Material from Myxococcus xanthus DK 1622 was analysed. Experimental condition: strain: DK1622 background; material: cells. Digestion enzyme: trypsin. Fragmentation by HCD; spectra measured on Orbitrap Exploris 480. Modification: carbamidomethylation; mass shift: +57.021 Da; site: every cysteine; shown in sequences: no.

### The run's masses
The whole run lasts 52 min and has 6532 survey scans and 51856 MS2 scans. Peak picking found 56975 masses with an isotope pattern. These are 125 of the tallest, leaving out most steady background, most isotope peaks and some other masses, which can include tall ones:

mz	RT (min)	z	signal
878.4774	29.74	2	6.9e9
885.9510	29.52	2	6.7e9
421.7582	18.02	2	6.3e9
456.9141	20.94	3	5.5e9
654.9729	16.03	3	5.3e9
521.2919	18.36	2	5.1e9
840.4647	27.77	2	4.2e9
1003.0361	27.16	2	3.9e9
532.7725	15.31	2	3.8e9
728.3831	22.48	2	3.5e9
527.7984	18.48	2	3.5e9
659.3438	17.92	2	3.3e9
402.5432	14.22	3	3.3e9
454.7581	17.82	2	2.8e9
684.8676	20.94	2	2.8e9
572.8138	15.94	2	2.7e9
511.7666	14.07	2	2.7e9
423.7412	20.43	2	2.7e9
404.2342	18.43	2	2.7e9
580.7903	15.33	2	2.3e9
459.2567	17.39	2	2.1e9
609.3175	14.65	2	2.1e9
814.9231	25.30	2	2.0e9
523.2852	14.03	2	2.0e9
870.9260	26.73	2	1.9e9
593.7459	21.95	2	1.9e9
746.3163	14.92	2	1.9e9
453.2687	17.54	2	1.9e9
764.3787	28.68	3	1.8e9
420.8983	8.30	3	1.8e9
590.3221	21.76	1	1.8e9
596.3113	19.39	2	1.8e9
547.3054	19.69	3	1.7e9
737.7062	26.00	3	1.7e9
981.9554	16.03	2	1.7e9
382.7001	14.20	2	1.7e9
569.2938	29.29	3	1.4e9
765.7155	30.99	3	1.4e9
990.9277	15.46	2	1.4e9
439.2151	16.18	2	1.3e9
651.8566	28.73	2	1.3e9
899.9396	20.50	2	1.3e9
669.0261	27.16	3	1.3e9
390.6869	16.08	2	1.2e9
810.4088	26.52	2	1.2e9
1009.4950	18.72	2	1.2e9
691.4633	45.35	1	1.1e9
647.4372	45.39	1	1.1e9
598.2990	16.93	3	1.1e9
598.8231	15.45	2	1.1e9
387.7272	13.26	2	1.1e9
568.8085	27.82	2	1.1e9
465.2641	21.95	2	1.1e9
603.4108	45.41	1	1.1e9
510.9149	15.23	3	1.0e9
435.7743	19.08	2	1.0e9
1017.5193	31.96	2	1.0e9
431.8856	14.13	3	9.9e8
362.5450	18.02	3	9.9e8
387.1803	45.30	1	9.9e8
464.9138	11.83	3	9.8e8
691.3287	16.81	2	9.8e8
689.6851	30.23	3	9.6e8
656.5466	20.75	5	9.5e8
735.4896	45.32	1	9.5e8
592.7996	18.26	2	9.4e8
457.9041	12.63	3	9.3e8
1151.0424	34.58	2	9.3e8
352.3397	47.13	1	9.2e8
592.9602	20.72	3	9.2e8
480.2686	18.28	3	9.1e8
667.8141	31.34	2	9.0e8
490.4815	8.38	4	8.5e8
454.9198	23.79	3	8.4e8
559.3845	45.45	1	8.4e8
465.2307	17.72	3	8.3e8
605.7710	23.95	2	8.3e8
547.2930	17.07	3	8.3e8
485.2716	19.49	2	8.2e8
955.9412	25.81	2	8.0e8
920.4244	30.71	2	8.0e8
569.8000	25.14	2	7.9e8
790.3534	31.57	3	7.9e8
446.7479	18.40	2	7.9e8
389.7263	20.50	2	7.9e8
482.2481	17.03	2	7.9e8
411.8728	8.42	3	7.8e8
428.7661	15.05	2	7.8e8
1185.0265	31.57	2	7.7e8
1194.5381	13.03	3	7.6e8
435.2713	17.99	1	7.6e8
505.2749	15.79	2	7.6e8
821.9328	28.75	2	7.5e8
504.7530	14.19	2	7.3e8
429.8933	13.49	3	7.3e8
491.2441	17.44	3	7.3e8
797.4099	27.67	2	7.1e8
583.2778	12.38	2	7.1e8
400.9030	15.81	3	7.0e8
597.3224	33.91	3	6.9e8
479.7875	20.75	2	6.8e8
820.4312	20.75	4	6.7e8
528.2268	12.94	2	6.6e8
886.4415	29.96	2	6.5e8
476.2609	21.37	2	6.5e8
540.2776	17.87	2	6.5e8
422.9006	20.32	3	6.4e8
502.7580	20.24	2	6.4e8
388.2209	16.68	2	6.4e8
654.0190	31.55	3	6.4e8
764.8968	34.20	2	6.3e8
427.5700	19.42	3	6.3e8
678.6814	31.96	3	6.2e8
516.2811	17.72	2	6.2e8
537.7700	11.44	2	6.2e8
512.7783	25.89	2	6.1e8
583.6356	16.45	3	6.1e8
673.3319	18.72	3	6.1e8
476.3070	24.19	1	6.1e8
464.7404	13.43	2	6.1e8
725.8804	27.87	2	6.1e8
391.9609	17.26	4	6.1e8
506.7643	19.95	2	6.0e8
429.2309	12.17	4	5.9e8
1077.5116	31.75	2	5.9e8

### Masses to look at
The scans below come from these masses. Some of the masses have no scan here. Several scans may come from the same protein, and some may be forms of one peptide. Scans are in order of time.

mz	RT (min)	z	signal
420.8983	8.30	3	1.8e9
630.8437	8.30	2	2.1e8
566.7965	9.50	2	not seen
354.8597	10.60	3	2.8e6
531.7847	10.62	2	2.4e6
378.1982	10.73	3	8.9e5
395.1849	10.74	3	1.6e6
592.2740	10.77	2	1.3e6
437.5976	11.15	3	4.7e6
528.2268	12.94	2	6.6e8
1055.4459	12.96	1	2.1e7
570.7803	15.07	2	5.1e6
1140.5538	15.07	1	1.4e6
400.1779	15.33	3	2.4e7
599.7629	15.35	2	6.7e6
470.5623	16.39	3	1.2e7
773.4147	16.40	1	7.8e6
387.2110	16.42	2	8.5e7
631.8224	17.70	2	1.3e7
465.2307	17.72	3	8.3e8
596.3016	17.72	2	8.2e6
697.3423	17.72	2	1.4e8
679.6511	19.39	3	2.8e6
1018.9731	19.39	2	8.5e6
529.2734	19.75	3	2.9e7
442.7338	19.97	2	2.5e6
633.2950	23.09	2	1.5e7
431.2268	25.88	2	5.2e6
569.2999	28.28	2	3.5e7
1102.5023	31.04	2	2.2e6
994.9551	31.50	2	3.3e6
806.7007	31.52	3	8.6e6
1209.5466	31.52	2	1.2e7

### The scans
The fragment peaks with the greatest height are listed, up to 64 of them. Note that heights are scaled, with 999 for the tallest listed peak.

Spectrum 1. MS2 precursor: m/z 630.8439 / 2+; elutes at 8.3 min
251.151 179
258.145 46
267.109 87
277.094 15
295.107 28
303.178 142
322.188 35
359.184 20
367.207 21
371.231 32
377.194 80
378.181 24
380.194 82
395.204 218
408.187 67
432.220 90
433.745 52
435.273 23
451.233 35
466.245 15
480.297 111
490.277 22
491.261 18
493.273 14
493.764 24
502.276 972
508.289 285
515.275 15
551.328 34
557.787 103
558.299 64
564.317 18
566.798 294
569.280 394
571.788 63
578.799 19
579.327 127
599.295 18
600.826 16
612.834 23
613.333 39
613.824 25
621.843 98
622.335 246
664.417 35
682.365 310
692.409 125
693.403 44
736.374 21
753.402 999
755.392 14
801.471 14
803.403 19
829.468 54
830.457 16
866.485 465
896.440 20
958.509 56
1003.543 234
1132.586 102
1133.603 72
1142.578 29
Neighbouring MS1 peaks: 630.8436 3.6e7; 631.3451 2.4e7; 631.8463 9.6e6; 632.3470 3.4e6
Proposed peptides:
- KEHIAIHEAGR (99%)
Interpreted peaks: y7 = 753.40, y9^2 = 502.28, y8 = 866.49, y5 = 569.28, y6 = 682.37, y10^2 = 566.80, b4 = 508.29, precursor-NH3^2 = 622.34, y9 = 1003.54, b3 = 395.20, internal-HI = 251.15, y3 = 303.18, b5 = 579.33, b6 = 692.41, a4 = 480.30, y10-H2O^2 = 557.79, y10 = 1132.59, precursor-H2O^2 = 621.84, y4 = 432.22, internal-EH = 267.11, internal-EHI = 380.19, b3-H2O = 377.19, b8 = 958.51, b7 = 829.47, y8^2 = 433.75, b2 = 258.15, internal-EHIA = 451.23, internal-HIA = 322.19, a6 = 664.42, a5 = 551.33, b3-NH3 = 378.18, y9-NH3^2 = 493.76, internal-HIAI = 435.27, b4-H2O = 490.28, a3 = 367.21, y7-NH3 = 736.37, b4-NH3 = 491.26, b9^2 = 515.28, a7 = 801.47, y9-H2O^2 = 493.27

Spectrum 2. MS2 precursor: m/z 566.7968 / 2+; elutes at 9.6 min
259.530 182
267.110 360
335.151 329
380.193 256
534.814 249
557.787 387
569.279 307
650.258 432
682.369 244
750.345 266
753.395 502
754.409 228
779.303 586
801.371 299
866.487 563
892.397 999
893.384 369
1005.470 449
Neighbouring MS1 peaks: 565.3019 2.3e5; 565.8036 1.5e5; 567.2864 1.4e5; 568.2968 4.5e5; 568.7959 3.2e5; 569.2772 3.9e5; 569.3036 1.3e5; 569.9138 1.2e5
Compared with scan 1, the neutral mass is about 128.09 Da lighter. Recurring here: that scan's y5, y6, y7 and y8. Shifted by that mass: that scan's b3 to 267.11 (b2 here), b4 to 380.19 (b3 here).
Proposed peptides:
- EHIAIHEAGR (90%)
Interpreted peaks: y8 = 866.49, y7 = 753.40, precursor-H2O^2 = 557.79, b2 = 267.11, y5 = 569.28, b3 = 380.19, y6 = 682.37

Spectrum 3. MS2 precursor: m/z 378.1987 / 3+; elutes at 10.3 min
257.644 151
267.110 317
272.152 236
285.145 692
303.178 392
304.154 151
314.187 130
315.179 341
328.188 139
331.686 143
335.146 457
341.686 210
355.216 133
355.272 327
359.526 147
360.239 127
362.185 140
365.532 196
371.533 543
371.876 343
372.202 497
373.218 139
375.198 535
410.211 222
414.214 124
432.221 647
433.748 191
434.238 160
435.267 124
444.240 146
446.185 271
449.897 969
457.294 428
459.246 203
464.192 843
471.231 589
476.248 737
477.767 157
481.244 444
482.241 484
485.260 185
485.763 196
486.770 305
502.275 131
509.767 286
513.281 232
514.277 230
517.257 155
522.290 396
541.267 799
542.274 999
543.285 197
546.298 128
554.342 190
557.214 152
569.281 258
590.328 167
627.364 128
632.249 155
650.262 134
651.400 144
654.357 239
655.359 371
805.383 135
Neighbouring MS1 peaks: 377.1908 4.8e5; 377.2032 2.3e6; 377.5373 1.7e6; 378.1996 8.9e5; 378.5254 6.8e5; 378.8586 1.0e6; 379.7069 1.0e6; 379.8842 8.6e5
Compared with scan 1, the neutral mass is about 128.10 Da lighter. Recurring here: scan 1's y3, y4, y5, y8^2 and y9^2. Shifted by that mass: that scan's b3 to 267.11 (b2 here).
Proposed peptides:
- EHIAIHEAGR (99%)
Interpreted peaks: y5^2 = 285.15, y4 = 432.22, precursor-H2O^3 = 372.20, y3 = 303.18, b2 = 267.11, y5 = 569.28, y6^2 = 341.69, y8^2 = 433.75, b3-H2O = 362.19, y9^2 = 502.28, y4-H2O = 414.21
Further peaks fit a co-eluting peptide: SARPELTEAR (3+, m/z 377.20): b3 = 315.18, y3 = 375.20, y4 = 476.25, b6 = 654.36

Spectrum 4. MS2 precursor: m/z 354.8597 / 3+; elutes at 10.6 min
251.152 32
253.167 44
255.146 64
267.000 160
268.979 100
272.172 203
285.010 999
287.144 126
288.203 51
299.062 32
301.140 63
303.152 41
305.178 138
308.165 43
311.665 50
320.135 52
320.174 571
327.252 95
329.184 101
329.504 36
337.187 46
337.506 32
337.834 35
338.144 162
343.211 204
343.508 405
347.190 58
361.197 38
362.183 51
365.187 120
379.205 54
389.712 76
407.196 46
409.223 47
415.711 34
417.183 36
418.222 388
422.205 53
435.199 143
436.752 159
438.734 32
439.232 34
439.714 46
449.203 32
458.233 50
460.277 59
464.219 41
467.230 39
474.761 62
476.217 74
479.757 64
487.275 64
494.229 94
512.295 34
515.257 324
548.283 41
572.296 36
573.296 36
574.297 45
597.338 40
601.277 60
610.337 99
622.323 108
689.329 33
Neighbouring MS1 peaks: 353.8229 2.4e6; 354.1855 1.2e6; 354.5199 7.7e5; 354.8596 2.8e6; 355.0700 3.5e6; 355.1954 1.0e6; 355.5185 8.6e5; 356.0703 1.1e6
Proposed peptides:
- NLGGVKEMSK (99%)
Interpreted peaks: y8^2 = 418.22, y3 = 365.19, y5 = 622.32, y4 = 494.23, y7^2 = 389.71, y4-H2O = 476.22, y9^2 = 474.76, y5^2 = 311.67, y8-H2O^2 = 409.22, y5-NH3^2 = 303.15, y6^2 = 361.20

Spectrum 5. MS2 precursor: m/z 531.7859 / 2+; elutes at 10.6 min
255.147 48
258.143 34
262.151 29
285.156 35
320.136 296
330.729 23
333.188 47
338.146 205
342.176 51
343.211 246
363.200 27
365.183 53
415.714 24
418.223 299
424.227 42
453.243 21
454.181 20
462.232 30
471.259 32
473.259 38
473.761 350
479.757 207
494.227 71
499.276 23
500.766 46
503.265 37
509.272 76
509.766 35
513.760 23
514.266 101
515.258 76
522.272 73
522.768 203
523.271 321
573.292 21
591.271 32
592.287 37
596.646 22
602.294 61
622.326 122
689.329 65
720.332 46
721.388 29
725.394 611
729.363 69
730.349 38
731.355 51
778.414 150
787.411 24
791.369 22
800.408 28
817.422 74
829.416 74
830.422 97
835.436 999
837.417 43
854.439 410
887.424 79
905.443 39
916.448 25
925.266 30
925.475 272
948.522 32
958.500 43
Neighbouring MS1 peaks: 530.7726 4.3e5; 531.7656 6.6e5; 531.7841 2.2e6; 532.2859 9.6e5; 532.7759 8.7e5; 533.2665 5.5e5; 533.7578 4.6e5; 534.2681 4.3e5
The same neutral mass as scan 4, at another charge and at about the same time. The peaks in common include scan 4's y3, y4, y5 and y8^2.
Proposed peptides:
- NLGGVKEMSK (99%)
Interpreted peaks: y8 = 835.44, precursor-NH3^2 = 523.27, y8^2 = 418.22, y7 = 778.41, y5 = 622.33, y8-H2O = 817.42, b8 = 829.42, y4 = 494.23, y3 = 365.18, b4 = 342.18, b5-NH3 = 424.23, b3 = 285.16, y9 = 948.52, y6 = 721.39, b9 = 916.45

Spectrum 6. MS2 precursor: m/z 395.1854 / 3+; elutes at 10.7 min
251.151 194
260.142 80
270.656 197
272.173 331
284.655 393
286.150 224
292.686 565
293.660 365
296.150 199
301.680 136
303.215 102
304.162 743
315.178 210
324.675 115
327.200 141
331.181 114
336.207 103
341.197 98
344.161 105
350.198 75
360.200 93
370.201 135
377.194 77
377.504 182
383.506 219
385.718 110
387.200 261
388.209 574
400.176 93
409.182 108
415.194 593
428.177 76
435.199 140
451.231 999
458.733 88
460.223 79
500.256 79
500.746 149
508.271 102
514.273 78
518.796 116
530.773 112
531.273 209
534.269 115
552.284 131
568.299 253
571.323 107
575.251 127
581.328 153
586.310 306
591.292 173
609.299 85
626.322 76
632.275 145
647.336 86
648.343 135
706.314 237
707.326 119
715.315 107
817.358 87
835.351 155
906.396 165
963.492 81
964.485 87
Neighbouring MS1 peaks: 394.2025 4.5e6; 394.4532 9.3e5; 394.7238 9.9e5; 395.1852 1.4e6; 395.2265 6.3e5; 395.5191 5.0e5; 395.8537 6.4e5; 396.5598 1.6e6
Proposed peptides:
- KMAEDGTFER (99%)
Interpreted peaks: y3 = 451.23, y2 = 304.16, y6-H2O = 706.31, y2-H2O = 286.15, y5-H2O^2 = 296.15, y5-H2O = 591.29, y8-H2O = 906.40, y7-H2O = 835.35, b6 = 632.28, y4 = 552.28, b5 = 575.25, y4-H2O = 534.27, b3 = 331.18, b7-H2O = 715.32, y5 = 609.30, b2 = 260.14, b4 = 460.22

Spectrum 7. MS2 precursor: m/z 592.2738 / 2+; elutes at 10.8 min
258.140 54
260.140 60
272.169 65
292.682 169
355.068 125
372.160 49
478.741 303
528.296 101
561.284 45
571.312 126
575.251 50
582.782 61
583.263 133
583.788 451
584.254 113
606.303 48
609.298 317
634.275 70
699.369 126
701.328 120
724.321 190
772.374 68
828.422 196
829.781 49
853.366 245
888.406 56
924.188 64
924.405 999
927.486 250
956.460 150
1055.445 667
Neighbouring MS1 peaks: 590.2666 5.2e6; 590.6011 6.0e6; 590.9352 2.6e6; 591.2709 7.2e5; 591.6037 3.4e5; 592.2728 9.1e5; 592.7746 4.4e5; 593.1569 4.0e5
The same neutral mass as scan 6, at another charge and at about the same time. Shared peaks include that scan's b2, b5 and y5.
Proposed peptides:
- KMAEDGTFER (99%)
Interpreted peaks: y8 = 924.41, y9 = 1055.45, y5 = 609.30, y7 = 853.37, y6 = 724.32, precursor-H2O^2 = 583.26, b2 = 260.14, b5 = 575.25

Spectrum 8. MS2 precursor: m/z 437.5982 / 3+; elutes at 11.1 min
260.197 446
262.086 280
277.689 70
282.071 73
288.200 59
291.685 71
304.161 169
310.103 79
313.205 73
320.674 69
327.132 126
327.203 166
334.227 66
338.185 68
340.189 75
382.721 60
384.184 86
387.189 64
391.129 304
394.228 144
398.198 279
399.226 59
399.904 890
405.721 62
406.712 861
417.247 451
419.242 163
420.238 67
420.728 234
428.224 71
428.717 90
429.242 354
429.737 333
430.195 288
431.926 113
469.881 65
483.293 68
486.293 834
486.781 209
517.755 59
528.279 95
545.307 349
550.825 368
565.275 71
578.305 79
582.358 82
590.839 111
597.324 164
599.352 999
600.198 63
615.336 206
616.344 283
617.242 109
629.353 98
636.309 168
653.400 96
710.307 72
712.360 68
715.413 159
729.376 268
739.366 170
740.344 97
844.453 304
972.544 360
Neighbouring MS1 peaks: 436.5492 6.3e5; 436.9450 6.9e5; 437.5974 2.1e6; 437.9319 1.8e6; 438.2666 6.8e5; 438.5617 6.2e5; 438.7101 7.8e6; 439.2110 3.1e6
Proposed peptides:
- LPKKEVAQLER (99%)
Interpreted peaks: y10^2 = 599.35, y10^3 = 399.90, y3 = 417.25, y9^2 = 550.83, y8 = 972.54, y4 = 545.31, y7 = 844.45, y5 = 616.34, y8^2 = 486.78, y2 = 304.16, y6 = 715.41, precursor-NH3^3 = 431.93, y10-NH3^2 = 590.84, internal-PKKEVA = 653.40, y4-NH3 = 528.28, internal-PKKEV = 582.36, internal-PKKE = 483.29

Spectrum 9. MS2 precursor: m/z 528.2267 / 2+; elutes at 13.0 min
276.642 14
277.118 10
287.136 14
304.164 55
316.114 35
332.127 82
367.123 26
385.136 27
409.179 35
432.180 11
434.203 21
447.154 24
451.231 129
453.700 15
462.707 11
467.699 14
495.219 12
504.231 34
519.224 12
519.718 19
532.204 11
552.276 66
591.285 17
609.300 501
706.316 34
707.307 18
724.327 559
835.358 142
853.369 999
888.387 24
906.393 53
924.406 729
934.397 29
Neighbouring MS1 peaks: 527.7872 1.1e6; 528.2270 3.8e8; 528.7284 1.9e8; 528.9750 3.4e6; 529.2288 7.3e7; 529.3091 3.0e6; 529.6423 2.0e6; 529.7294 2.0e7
Compared with scan 7, this peptide measures about 128.09 Da lighter. Recurring here: scan 7's y5, y6, y7 and y8. Moved by the same mass: that scan's b5 to 447.15 (b4 here).
Proposed peptides:
- MAEDGTFER (99%)
Interpreted peaks: y7 = 853.37, y8 = 924.41, y6 = 724.33, y5 = 609.30, y7-H2O = 835.36, y3 = 451.23, b3 = 332.13, y4 = 552.28, y2 = 304.16, y8-H2O = 906.39, internal-AED = 316.11, y6-H2O = 706.32, b4 = 447.15, y3-NH3 = 434.20, precursor-NH3^2 = 519.72, y6-NH3 = 707.31, y5-H2O = 591.29, y8-H2O^2 = 453.70, y4^2 = 276.64, y2-NH3 = 287.14, precursor-H2O^2 = 519.22, y8^2 = 462.71, internal-FE = 277.12

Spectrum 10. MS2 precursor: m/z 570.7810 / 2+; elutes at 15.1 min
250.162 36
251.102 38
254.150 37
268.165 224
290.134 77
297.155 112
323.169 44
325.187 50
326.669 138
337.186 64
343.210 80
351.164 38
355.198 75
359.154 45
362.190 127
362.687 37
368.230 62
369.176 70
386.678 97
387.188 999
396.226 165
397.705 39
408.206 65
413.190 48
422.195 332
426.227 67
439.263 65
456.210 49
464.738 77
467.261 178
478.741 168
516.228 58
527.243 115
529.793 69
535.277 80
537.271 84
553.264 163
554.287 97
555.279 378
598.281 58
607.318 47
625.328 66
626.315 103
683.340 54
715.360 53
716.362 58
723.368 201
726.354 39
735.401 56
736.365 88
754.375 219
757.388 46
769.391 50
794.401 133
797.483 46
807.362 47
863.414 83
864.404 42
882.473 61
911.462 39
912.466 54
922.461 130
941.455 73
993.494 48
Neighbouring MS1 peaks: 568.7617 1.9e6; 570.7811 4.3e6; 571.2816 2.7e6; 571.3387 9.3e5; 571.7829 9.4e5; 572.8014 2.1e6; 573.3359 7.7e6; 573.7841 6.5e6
Proposed peptides:
- GAAPVASAEPAAE (99%)
Interpreted peaks: y4 = 387.19, internal-PVASAE = 555.28, internal-APV = 268.17, b9 = 754.38, b6 = 467.26, b5 = 396.23, b11 = 922.46, b4 = 297.16, b7 = 554.29, b9-H2O = 736.37, y3 = 290.13, internal-PVAS = 355.20, y10 = 941.46, y4-H2O = 369.18, b8 = 625.33, a6 = 439.26, a5 = 368.23, y5 = 516.23, b12 = 993.49, b8-H2O = 607.32, internal-ASAE = 359.15

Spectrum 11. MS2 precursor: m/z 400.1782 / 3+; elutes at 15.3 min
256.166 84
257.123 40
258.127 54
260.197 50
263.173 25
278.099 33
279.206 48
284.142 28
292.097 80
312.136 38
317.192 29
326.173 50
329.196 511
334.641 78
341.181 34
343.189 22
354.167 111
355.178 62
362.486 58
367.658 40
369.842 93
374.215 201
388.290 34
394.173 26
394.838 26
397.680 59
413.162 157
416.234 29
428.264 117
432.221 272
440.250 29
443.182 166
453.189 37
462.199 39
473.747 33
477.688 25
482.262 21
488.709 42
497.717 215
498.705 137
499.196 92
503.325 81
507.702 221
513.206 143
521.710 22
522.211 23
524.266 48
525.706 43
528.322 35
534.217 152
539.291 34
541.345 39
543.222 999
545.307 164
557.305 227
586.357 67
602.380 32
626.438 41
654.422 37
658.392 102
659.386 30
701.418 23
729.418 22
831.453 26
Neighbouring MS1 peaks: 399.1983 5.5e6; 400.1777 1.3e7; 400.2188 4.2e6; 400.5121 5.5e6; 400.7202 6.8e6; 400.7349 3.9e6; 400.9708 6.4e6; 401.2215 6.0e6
Proposed peptides:
- IAEACLEGAAR plus a calcium ion in place of two protons (+37.947 Da), site not determined (85%)
Interpreted peaks: y10^2 = 543.22, y9^2 = 507.70, y4 = 374.22, y8^2 = 443.18, y10-H2O^2 = 534.22, y10^3 = 362.49, y3 = 317.19, precursor-H2O^3 = 394.17

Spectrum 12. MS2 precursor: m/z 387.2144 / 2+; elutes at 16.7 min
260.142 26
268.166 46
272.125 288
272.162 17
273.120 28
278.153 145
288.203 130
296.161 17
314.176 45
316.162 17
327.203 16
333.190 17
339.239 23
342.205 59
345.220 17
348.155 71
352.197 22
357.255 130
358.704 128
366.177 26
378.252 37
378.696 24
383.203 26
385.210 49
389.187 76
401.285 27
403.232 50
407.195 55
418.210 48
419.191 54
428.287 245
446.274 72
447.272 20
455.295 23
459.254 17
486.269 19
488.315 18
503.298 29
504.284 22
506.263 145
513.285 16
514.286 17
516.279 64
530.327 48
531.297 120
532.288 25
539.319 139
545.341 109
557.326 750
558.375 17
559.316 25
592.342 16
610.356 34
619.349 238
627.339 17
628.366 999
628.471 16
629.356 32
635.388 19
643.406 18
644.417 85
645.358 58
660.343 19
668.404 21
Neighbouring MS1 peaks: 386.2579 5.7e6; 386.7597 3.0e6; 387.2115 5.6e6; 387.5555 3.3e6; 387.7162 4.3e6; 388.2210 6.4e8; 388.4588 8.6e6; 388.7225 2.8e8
Proposed peptides:
- GPLVEMK (98%)
Interpreted peaks: y5 = 619.35, y2 = 278.15, y4 = 506.26, y6^2 = 358.70, y3-H2O = 389.19, y3 = 407.20, b3 = 268.17, y2-H2O = 260.14

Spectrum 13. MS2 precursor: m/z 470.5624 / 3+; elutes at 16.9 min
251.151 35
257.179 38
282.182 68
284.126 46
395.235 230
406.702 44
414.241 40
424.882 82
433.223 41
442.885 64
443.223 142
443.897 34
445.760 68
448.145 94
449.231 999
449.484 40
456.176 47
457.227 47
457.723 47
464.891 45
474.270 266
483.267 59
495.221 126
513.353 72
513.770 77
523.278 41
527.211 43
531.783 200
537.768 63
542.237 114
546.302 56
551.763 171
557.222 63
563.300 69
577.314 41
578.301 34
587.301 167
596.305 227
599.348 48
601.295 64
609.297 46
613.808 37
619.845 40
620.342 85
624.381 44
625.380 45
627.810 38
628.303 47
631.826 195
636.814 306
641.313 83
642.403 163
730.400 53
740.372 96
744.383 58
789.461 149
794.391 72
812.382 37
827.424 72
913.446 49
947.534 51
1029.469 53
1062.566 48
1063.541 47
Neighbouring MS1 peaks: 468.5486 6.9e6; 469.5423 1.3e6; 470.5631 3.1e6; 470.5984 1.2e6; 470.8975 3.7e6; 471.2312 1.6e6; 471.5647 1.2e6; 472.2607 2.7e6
Proposed peptides:
- M(ox)AEDGTFERLPK (99%)
Interpreted peaks: precursor-CH4SO^3 = 449.23, y8^2 = 474.27, y6^2 = 395.24, y10^2 = 596.31, y9^2 = 531.78, y11^2 = 631.83, y10-H2O^2 = 587.30, y5 = 642.40, y6 = 789.46, y4 = 513.35, y7^2 = 445.76, b6-CH4SO = 557.22, internal-FERL = 546.30, y8 = 947.53, y9 = 1062.57, b5-CH4SO = 456.18, b3-CH4SO = 284.13, precursor-NH3^3 = 464.89, y5-H2O = 624.38, internal-FER = 433.22, y9-NH3^2 = 523.28, y4^2 = 257.18

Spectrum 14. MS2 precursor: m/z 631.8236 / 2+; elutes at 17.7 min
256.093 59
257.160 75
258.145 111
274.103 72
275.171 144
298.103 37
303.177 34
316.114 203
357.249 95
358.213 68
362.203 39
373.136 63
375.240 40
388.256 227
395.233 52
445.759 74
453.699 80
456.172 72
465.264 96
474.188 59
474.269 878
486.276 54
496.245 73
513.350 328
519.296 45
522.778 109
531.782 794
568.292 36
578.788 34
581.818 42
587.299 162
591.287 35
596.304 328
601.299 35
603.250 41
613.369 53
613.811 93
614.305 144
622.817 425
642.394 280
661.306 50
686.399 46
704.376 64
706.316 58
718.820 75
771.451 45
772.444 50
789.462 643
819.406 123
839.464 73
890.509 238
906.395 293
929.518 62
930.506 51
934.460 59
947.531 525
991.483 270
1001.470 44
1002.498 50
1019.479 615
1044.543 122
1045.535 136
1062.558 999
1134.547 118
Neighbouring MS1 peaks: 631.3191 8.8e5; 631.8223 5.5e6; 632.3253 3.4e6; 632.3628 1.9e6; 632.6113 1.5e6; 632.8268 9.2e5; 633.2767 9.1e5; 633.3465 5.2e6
Against scan 13, this peptide measures about 147.03 Da lighter. Recurring here: scan 13's y6, y6^2, y7^2, y8, y8^2, y9, y9^2 and y10^2.
Proposed peptides:
- AEDGTFERLPK (99%)
Interpreted peaks: y9 = 1062.56, y8^2 = 474.27, y9^2 = 531.78, y6 = 789.46, b9 = 1019.48, y8 = 947.53, precursor-H2O^2 = 622.82, y4 = 513.35, y10^2 = 596.30, b8 = 906.40, y5 = 642.39, a9 = 991.48, y7 = 890.51, b3 = 316.11, y10-H2O^2 = 587.30, y9-NH3 = 1045.54, y9-H2O = 1044.54, y9-H2O^2 = 522.78, y8-H2O^2 = 465.26, y3 = 357.25, b8^2 = 453.70, y7^2 = 445.76, internal-DGT = 274.10, b5-H2O = 456.17, b4 = 373.14, y8-H2O = 929.52, b5 = 474.19, internal-DGT-H2O = 256.09, y6^2 = 395.23, y8-NH3 = 930.51, y6-H2O = 771.45, b9-H2O = 1001.47, b3-H2O = 298.10

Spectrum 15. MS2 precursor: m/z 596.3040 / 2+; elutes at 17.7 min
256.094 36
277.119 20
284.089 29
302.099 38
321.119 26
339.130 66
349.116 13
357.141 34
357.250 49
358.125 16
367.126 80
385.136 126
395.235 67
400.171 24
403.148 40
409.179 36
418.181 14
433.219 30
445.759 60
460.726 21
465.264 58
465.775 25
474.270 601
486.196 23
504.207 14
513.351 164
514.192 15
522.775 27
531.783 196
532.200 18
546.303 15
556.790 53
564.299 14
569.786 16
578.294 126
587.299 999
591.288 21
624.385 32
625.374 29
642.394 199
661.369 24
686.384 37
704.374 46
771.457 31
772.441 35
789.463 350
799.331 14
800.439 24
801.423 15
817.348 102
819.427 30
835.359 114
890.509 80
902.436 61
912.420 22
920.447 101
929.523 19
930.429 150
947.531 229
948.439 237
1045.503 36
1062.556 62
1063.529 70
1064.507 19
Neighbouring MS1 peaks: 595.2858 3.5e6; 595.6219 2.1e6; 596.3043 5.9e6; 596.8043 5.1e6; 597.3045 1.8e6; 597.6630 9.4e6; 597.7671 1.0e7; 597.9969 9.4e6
Against scan 14, the neutral mass is about 71.04 Da lighter. The two peak together, so the shorter may have broken off the longer in the ion source. Shared peaks include scan 14's y6, y6^2, y7, y7^2, y8, y8^2, y9 and y9^2. Shifted by that mass, divided by the ion's charge: scan 14's b4 to 302.10 (b3 here), b5 to 403.15 (b4 here), b8 to 835.36 (b7 here), b8^2 to 418.18 (b7^2 here), b9 to 948.44 (b8 here).
Proposed peptides:
- EDGTFERLPK (99%)
Interpreted peaks: precursor-H2O^2 = 587.30, y8^2 = 474.27, y6 = 789.46, b8 = 948.44, y8 = 947.53, y5 = 642.39, y9^2 = 531.78, y4 = 513.35, b8-H2O = 930.43, b4-H2O = 385.14, b7 = 835.36, b7-H2O = 817.35, a8 = 920.45, y7 = 890.51, y6^2 = 395.24, y9 = 1062.56, y7^2 = 445.76, y8-H2O^2 = 465.26, y3 = 357.25, b4 = 403.15, b3 = 302.10, b9 = 1045.50, b7-H2O^2 = 409.18, y6-NH3 = 772.44, y5-H2O = 624.39, y6-H2O = 771.46, internal-FER = 433.22, b3-H2O = 284.09, y9-H2O^2 = 522.78, internal-FE = 277.12, y8-H2O = 929.52, b5-H2O = 532.20, internal-FERL = 546.30, b7^2 = 418.18

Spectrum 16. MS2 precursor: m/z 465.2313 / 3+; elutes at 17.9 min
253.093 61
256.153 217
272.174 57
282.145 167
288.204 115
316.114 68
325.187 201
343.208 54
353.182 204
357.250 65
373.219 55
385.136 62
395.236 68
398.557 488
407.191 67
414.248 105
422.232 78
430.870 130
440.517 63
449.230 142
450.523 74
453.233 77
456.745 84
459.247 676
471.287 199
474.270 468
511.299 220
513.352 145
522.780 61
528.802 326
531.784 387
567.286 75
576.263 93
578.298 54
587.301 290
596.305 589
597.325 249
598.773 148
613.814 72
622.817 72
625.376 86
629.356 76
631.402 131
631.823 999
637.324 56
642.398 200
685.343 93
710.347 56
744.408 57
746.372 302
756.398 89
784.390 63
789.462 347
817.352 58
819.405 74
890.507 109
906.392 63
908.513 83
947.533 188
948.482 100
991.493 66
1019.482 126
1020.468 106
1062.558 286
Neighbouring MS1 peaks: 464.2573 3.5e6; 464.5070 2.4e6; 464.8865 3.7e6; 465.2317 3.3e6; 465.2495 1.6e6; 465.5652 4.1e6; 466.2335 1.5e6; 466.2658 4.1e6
Compared with scan 13, this peptide measures about 15.99 Da lighter. Shared peaks include that scan's y6, y6^2, y8, y8^2, y9, y9^2, y10^2 and y11^2.
Proposed peptides:
- MAEDGTFERLPK (99%)
Interpreted peaks: y11^2 = 631.82, y10^2 = 596.31, y8^2 = 474.27, y9^2 = 531.78, y6 = 789.46, y10-H2O^2 = 587.30, y9 = 1062.56, y5 = 642.40, y8 = 947.53, y4 = 513.35, y7 = 890.51, y11-H2O^2 = 622.82, y6^2 = 395.24, internal-AED = 316.11, y3 = 357.25, y9-H2O^2 = 522.78

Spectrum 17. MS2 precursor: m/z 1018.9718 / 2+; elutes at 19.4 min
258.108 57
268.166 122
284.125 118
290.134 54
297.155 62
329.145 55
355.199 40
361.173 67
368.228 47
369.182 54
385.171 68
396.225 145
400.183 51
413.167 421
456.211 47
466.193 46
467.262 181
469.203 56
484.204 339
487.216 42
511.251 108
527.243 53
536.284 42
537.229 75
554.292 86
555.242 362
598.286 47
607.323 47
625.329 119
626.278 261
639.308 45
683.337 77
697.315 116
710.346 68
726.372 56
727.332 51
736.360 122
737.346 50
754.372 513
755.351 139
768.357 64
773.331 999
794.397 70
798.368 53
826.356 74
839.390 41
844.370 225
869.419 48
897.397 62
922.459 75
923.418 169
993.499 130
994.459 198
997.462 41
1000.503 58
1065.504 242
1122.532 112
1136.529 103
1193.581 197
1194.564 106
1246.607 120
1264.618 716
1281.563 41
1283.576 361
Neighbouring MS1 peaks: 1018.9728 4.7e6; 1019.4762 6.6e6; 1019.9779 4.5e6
Relative to scan 10, this peptide measures about 896.38 Da heavier. Recurring here: scan 10's b5, b6, b7, b8, b9, b11, b12 and y3. Shifted by that mass: that scan's y4 to 1283.58 (y14 here).
Proposed peptides:
- GAAPVASAEPAAEAAPEGEAAAE (99%)
Interpreted peaks: y8 = 773.33, b15 = 1264.62, b9 = 754.37, internal-PEGE = 413.17, internal-PEGEAA = 555.24, y14 = 1283.58, internal-PEGEA = 484.20, y9 = 844.37, b14 = 1193.58, b6 = 467.26, b5 = 396.23, b12 = 993.50, b9-H2O = 736.36, internal-APV = 268.17, b15-H2O = 1246.61, b8 = 625.33, internal-PEG = 284.13, b13 = 1122.53, internal-PAAEAA = 511.25, b7 = 554.29, b11 = 922.46, y9-H2O = 826.36, internal-SAEP = 385.17, y4 = 361.17, y10-H2O = 897.40, b4 = 297.16, internal-GEA = 258.11, internal-GEAA = 329.15, y3 = 290.13, a5 = 368.23, b8-H2O = 607.32, b7-H2O = 536.28, internal-PVAS = 355.20

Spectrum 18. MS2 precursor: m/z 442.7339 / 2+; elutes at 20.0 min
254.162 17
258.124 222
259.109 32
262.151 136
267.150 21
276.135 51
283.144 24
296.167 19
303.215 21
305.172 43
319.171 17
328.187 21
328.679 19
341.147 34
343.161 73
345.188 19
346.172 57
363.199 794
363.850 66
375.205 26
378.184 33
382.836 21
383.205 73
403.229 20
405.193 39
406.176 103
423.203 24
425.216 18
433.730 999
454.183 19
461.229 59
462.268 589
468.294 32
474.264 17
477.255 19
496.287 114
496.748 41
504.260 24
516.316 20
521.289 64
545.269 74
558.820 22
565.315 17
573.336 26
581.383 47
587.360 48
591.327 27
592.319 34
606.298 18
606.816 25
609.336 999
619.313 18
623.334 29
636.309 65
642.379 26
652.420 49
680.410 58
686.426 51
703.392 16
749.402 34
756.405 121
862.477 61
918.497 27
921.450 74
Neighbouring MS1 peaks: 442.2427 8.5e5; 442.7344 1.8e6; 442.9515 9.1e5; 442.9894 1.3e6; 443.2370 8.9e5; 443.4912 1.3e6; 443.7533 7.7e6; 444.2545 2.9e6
Proposed peptides:
- QFFVTSR (99%)
Interpreted peaks: precursor-H2O^2 = 433.73, y5 = 609.34, y3 = 363.20, y4 = 462.27, b2-H2O = 258.12, y2 = 262.15, y6 = 756.41, b3-NH3 = 406.18, y3-NH3 = 346.17, b2 = 276.14, y5^2 = 305.17, b3-H2O = 405.19, b2-NH3 = 259.11, y5-H2O = 591.33, b4-H2O = 504.26, b3 = 423.20, y5-H2O^2 = 296.17, y3-H2O = 345.19, b5-NH3 = 606.30

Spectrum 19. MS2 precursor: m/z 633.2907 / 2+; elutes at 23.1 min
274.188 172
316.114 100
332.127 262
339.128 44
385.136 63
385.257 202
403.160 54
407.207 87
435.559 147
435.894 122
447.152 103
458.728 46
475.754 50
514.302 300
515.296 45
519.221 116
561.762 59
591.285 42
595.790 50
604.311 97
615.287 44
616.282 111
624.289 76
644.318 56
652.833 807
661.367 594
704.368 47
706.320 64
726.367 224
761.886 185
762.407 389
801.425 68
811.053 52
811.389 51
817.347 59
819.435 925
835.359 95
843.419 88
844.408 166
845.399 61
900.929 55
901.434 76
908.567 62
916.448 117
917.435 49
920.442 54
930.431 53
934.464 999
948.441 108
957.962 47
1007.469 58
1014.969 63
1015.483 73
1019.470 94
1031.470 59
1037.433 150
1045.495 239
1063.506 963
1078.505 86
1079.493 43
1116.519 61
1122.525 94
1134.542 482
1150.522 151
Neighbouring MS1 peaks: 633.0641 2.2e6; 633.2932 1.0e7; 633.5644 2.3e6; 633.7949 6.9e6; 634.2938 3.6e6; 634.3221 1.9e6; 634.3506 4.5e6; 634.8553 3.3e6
Relative to scan 16, this peptide measures about 128.11 Da lighter. Moved by the same mass: that scan's y5 to 514.30 (y4 here), y6 to 661.37 (y5 here), y7 to 762.41 (y6 here), y8 to 819.44 (y7 here), y9 to 934.46 (y8 here).
Proposed peptides:
- MAEDGTFERLP (90%)
Interpreted peaks: y8 = 934.46, y9 = 1063.51, y7 = 819.44, y5 = 661.37, y10 = 1134.54, y6 = 762.41, y4 = 514.30, b3 = 332.13, y9-H2O = 1045.50, y3 = 385.26, b10 = 1150.52, b9 = 1037.43, y8-H2O = 916.45, b9^2 = 519.22, b4 = 447.15, internal-AED = 316.11, a10 = 1122.53, precursor-H2O^2 = 624.29, y7-H2O = 801.43, y10-H2O = 1116.52, y8-NH3 = 917.44, y8-H2O^2 = 458.73

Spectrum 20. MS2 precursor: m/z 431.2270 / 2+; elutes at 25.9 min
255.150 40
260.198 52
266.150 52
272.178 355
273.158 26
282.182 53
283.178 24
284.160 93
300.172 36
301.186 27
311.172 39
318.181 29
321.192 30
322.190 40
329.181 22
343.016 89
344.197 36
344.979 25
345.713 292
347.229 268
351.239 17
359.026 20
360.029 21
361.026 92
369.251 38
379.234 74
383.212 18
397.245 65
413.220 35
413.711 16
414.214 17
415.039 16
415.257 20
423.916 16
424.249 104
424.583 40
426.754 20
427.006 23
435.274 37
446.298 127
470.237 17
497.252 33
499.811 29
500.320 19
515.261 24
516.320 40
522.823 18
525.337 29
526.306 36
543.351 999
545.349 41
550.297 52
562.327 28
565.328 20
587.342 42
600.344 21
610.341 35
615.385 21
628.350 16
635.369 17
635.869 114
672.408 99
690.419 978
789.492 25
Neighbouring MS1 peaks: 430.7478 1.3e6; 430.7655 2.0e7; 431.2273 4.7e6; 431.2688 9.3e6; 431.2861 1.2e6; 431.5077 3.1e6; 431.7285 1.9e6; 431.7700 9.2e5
Proposed peptides:
- WLGGTLTN (30%)
Interpreted peaks: a2 = 272.18, b2 = 300.17, b6-H2O = 610.34, b5-H2O = 497.25, b5 = 515.26, y3-H2O = 329.18, b4 = 414.21, b6 = 628.35

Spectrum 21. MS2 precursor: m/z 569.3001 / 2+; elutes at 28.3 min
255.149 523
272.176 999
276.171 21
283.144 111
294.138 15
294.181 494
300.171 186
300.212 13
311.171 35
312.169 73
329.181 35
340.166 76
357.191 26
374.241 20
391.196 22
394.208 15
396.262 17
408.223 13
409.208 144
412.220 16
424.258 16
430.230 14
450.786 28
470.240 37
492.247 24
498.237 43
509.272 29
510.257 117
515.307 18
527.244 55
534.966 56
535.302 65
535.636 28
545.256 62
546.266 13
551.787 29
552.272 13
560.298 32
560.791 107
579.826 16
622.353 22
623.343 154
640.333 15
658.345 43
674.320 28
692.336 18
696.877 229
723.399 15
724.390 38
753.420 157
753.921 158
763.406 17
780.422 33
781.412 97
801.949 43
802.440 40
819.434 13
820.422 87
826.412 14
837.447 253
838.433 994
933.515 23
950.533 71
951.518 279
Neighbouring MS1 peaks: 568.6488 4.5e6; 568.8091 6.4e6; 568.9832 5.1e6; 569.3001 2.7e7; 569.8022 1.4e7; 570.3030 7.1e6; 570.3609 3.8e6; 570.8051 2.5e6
Proposed peptides:
- WLGGTLTN(deam)FK (99%)
Interpreted peaks: a2 = 272.18, y8 = 838.43, y2 = 294.18, y9 = 951.52, b2 = 300.17, y5 = 623.34, y3 = 409.21, y4 = 510.26, precursor-NH3^2 = 560.79, y7 = 781.41, y8-H2O = 820.42, y6 = 724.39, internal-LGGT = 329.18, precursor-H2O^2 = 560.30, b3 = 357.19, y4-H2O = 492.25, y9-H2O = 933.52, y3-H2O = 391.20, y2-H2O = 276.17, y7-H2O = 763.41, b8-H2O = 826.41

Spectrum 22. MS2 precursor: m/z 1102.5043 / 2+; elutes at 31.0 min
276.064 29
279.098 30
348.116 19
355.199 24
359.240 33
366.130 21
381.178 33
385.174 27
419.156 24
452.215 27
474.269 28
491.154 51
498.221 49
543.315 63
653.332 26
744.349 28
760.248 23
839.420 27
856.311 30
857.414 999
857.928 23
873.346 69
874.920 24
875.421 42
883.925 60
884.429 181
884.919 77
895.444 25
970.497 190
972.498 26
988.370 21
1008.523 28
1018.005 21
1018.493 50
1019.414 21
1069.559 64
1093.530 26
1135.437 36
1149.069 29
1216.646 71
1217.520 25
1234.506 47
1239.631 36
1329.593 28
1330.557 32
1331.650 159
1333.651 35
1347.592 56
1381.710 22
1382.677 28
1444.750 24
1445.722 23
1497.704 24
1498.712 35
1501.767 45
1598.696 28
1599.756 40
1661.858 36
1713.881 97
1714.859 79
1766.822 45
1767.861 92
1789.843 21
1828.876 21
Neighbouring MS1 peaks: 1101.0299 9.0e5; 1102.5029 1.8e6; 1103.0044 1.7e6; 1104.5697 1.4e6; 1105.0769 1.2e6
Proposed peptides:
- TNCDPDGIDFVIPGNDDAIR (99%)
Interpreted peaks: y8 = 857.41, y9 = 970.50, y12 = 1331.65, b8 = 873.35, y10 = 1069.56, b12 = 1347.59, b4 = 491.15, internal-PDGID = 498.22, b11 = 1234.51, y14 = 1501.77, y15-NH3 = 1599.76, b10 = 1135.44, y3 = 359.24, b12-NH3 = 1330.56, b8-NH3 = 856.31, internal-CD = 276.06, y4 = 474.27, b15-NH3 = 1598.70, y13 = 1444.75, b9 = 988.37, y17 = 1828.88

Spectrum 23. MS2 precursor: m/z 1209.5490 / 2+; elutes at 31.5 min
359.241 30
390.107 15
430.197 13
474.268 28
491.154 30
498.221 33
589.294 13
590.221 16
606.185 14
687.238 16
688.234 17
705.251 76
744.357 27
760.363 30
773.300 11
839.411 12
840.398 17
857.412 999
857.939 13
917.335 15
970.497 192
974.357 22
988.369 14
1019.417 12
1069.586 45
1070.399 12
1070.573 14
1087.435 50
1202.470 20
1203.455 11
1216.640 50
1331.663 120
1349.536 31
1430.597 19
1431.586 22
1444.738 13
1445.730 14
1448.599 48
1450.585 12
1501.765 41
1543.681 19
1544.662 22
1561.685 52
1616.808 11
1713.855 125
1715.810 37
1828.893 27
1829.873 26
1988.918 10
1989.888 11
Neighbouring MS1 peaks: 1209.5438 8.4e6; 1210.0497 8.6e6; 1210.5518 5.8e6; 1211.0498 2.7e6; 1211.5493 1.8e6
Relative to scan 22, this peptide measures about 214.09 Da heavier. The peaks in common include scan 22's y3, y4, y8, y9, y12, y13, y14 and y17. Shifted by that mass: that scan's b4 to 705.25 (b6 here), b8 to 1087.44 (b10 here), b9 to 1202.47 (b11 here), b10 to 1349.54 (b12 here), b11 to 1448.60 (b13 here).
Proposed peptides:
- VDTNCDPDGIDFVIPGNDDAIR (99%)
Interpreted peaks: y8 = 857.41, y9 = 970.50, y16 = 1713.86, y12 = 1331.66, b6 = 705.25, b14 = 1561.69, y11 = 1216.64, b10 = 1087.44, b13 = 1448.60, y14 = 1501.77, internal-PDGID = 498.22, b12 = 1349.54, y7 = 760.36, internal-DTNC = 491.15, y3 = 359.24, y4 = 474.27, y17 = 1828.89, b13-NH3 = 1431.59, b14-NH3 = 1544.66, b9 = 974.36, b11 = 1202.47, b13-H2O = 1430.60, b14-H2O = 1543.68, y8-NH3 = 840.40, b6-NH3 = 688.23, b5 = 590.22, b6-H2O = 687.24, internal-NCD = 390.11, b8 = 917.34, y13+i = 1445.73, y5 = 589.29, y13 = 1444.74, b4 = 430.20, b10-NH3 = 1070.40, y8-H2O = 839.41, y15 = 1616.81, y18 = 1988.92

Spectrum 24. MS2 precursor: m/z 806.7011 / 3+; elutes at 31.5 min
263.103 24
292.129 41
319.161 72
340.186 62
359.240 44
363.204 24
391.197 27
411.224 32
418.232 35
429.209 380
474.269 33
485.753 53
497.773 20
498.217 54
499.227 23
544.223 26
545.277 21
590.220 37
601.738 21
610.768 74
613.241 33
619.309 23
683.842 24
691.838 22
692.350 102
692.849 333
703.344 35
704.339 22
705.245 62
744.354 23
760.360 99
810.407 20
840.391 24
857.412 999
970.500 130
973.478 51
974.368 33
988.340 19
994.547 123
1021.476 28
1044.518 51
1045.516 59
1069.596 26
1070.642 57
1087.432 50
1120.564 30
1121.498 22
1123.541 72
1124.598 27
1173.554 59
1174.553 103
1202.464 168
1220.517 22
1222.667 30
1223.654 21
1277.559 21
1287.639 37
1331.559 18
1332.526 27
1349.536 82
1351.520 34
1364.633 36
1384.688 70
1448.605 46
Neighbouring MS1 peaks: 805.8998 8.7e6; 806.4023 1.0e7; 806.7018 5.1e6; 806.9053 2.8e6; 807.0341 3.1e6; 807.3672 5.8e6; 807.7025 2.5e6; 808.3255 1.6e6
Same neutral mass as scan 23, at another charge and at about the same time. The peaks in common include that scan's b11, b12, b13, y3, y4, y7, y8 and y9.
Proposed peptides:
- VDTNCDPDGIDFVIPGNDDAIR (99%)
Interpreted peaks: y8 = 857.41, y8^2 = 429.21, b11 = 1202.46, y9 = 970.50, y7 = 760.36, b12 = 1349.54, b6 = 705.25, internal-PDGID = 498.22, y9^2 = 485.75, b10 = 1087.43, b13 = 1448.61, y3 = 359.24, b5 = 590.22, y6 = 703.34, y4 = 474.27, y8-NH3 = 840.39, internal-DF = 263.10

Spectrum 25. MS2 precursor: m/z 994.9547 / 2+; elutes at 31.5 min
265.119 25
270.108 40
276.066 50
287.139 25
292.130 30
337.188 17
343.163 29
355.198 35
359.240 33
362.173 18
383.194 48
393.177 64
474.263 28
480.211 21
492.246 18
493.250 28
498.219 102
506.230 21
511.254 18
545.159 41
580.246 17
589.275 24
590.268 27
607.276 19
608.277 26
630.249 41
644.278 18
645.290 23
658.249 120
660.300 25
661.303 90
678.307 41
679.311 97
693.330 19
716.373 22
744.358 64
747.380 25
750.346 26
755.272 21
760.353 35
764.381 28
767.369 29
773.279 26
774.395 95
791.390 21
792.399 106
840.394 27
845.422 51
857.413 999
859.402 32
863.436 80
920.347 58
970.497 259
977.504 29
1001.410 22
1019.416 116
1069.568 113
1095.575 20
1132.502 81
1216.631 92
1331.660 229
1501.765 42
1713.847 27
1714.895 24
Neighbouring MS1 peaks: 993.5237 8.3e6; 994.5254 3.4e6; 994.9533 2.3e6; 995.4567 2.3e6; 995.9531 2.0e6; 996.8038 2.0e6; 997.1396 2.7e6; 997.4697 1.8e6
Against scan 22, the neutral mass is about 215.10 Da lighter. Shared peaks include that scan's y3, y4, y8, y9, y10, y12 and y14. Shifted by that mass: that scan's b8 to 658.25 (b6 here), b9 to 773.28 (b7 here), b10 to 920.35 (b8 here), b11 to 1019.42 (b9 here), b12 to 1132.50 (b10 here).
Proposed peptides:
- CDPDGIDFVIPGNDDAIR (99%)
Interpreted peaks: y8 = 857.41, y9 = 970.50, y12 = 1331.66, b6 = 658.25, b9 = 1019.42, y10 = 1069.57, internal-PDGID = 498.22, y11 = 1216.63, b10 = 1132.50, b8 = 920.35, b2 = 276.07, internal-PDGI = 383.19, y14 = 1501.77, internal-PDG = 270.11, y7 = 760.35, y3 = 359.24, y4 = 474.26, y16 = 1713.85, b7 = 773.28, internal-PDGIDF = 645.29, b9-H2O = 1001.41, b7-H2O = 755.27, internal-DFV = 362.17

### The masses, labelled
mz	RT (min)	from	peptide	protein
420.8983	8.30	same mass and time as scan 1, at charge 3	KEHIAIHEAGR	rpsB
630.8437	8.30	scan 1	KEHIAIHEAGR	rpsB
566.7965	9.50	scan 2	EHIAIHEAGR	rpsB
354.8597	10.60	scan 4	NLGGVKEMSK	rpsB
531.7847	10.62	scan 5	NLGGVKEMSK	rpsB
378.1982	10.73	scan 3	EHIAIHEAGR	rpsB
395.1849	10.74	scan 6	KMAEDGTFER	rpsB
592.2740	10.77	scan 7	KMAEDGTFER	rpsB
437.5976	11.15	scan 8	LPKKEVAQLER	rpsB
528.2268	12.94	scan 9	MAEDGTFER	rpsB
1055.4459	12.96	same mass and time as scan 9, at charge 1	MAEDGTFER	rpsB
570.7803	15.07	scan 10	GAAPVASAEPAAE	rpsB
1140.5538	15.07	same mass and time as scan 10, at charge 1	GAAPVASAEPAAE	rpsB
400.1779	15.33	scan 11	IAEACLEGAAR plus a calcium ion in place of two protons (+37.947 Da), site not determined	rpsB
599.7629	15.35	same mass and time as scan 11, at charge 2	IAEACLEGAAR + a calcium ion in place of two protons (+37.947 Da) (site open)	rpsB
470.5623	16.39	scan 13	M(ox)AEDGTFERLPK	rpsB
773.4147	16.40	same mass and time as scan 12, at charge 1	GPLVEMK	rpsB
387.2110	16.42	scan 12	GPLVEMK	rpsB
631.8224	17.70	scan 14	AEDGTFERLPK	rpsB
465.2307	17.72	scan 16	MAEDGTFERLPK	rpsB
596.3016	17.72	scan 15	EDGTFERLPK	rpsB
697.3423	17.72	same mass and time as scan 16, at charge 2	MAEDGTFERLPK	rpsB
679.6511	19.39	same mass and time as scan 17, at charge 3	GAAPVASAEPAAEAAPEGEAAAE	rpsB
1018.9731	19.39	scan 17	GAAPVASAEPAAEAAPEGEAAAE	rpsB
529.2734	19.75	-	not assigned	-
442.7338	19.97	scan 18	QFFVTSR	rpsB
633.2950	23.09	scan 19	MAEDGTFERLP	rpsB
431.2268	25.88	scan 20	WLGGTLTN (only a guess)	rpsB, if the peptide is right
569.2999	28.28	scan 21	WLGGTLTN(deam)FK	rpsB
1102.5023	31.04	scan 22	TNCDPDGIDFVIPGNDDAIR	rpsB
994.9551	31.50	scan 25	CDPDGIDFVIPGNDDAIR	rpsB
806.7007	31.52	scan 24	VDTNCDPDGIDFVIPGNDDAIR	rpsB
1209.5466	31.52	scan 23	VDTNCDPDGIDFVIPGNDDAIR	rpsB

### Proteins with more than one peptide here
- Scans 1, 2, 3, 4, 5, 6, 7, 8, 9, 10, 11, 12, 13, 14, 15, 16, 17, 18, 19, 21, 22, 23, 24 and 25: 19 peptides of Small ribosomal subunit protein uS2 (rpsB, Q1D1H9). These scans cover residues 92-108, 122-142, 150-159, 171-181, 190-211, 220-230 and 283-312 of its 312 residues. Scan 20 may belong here too.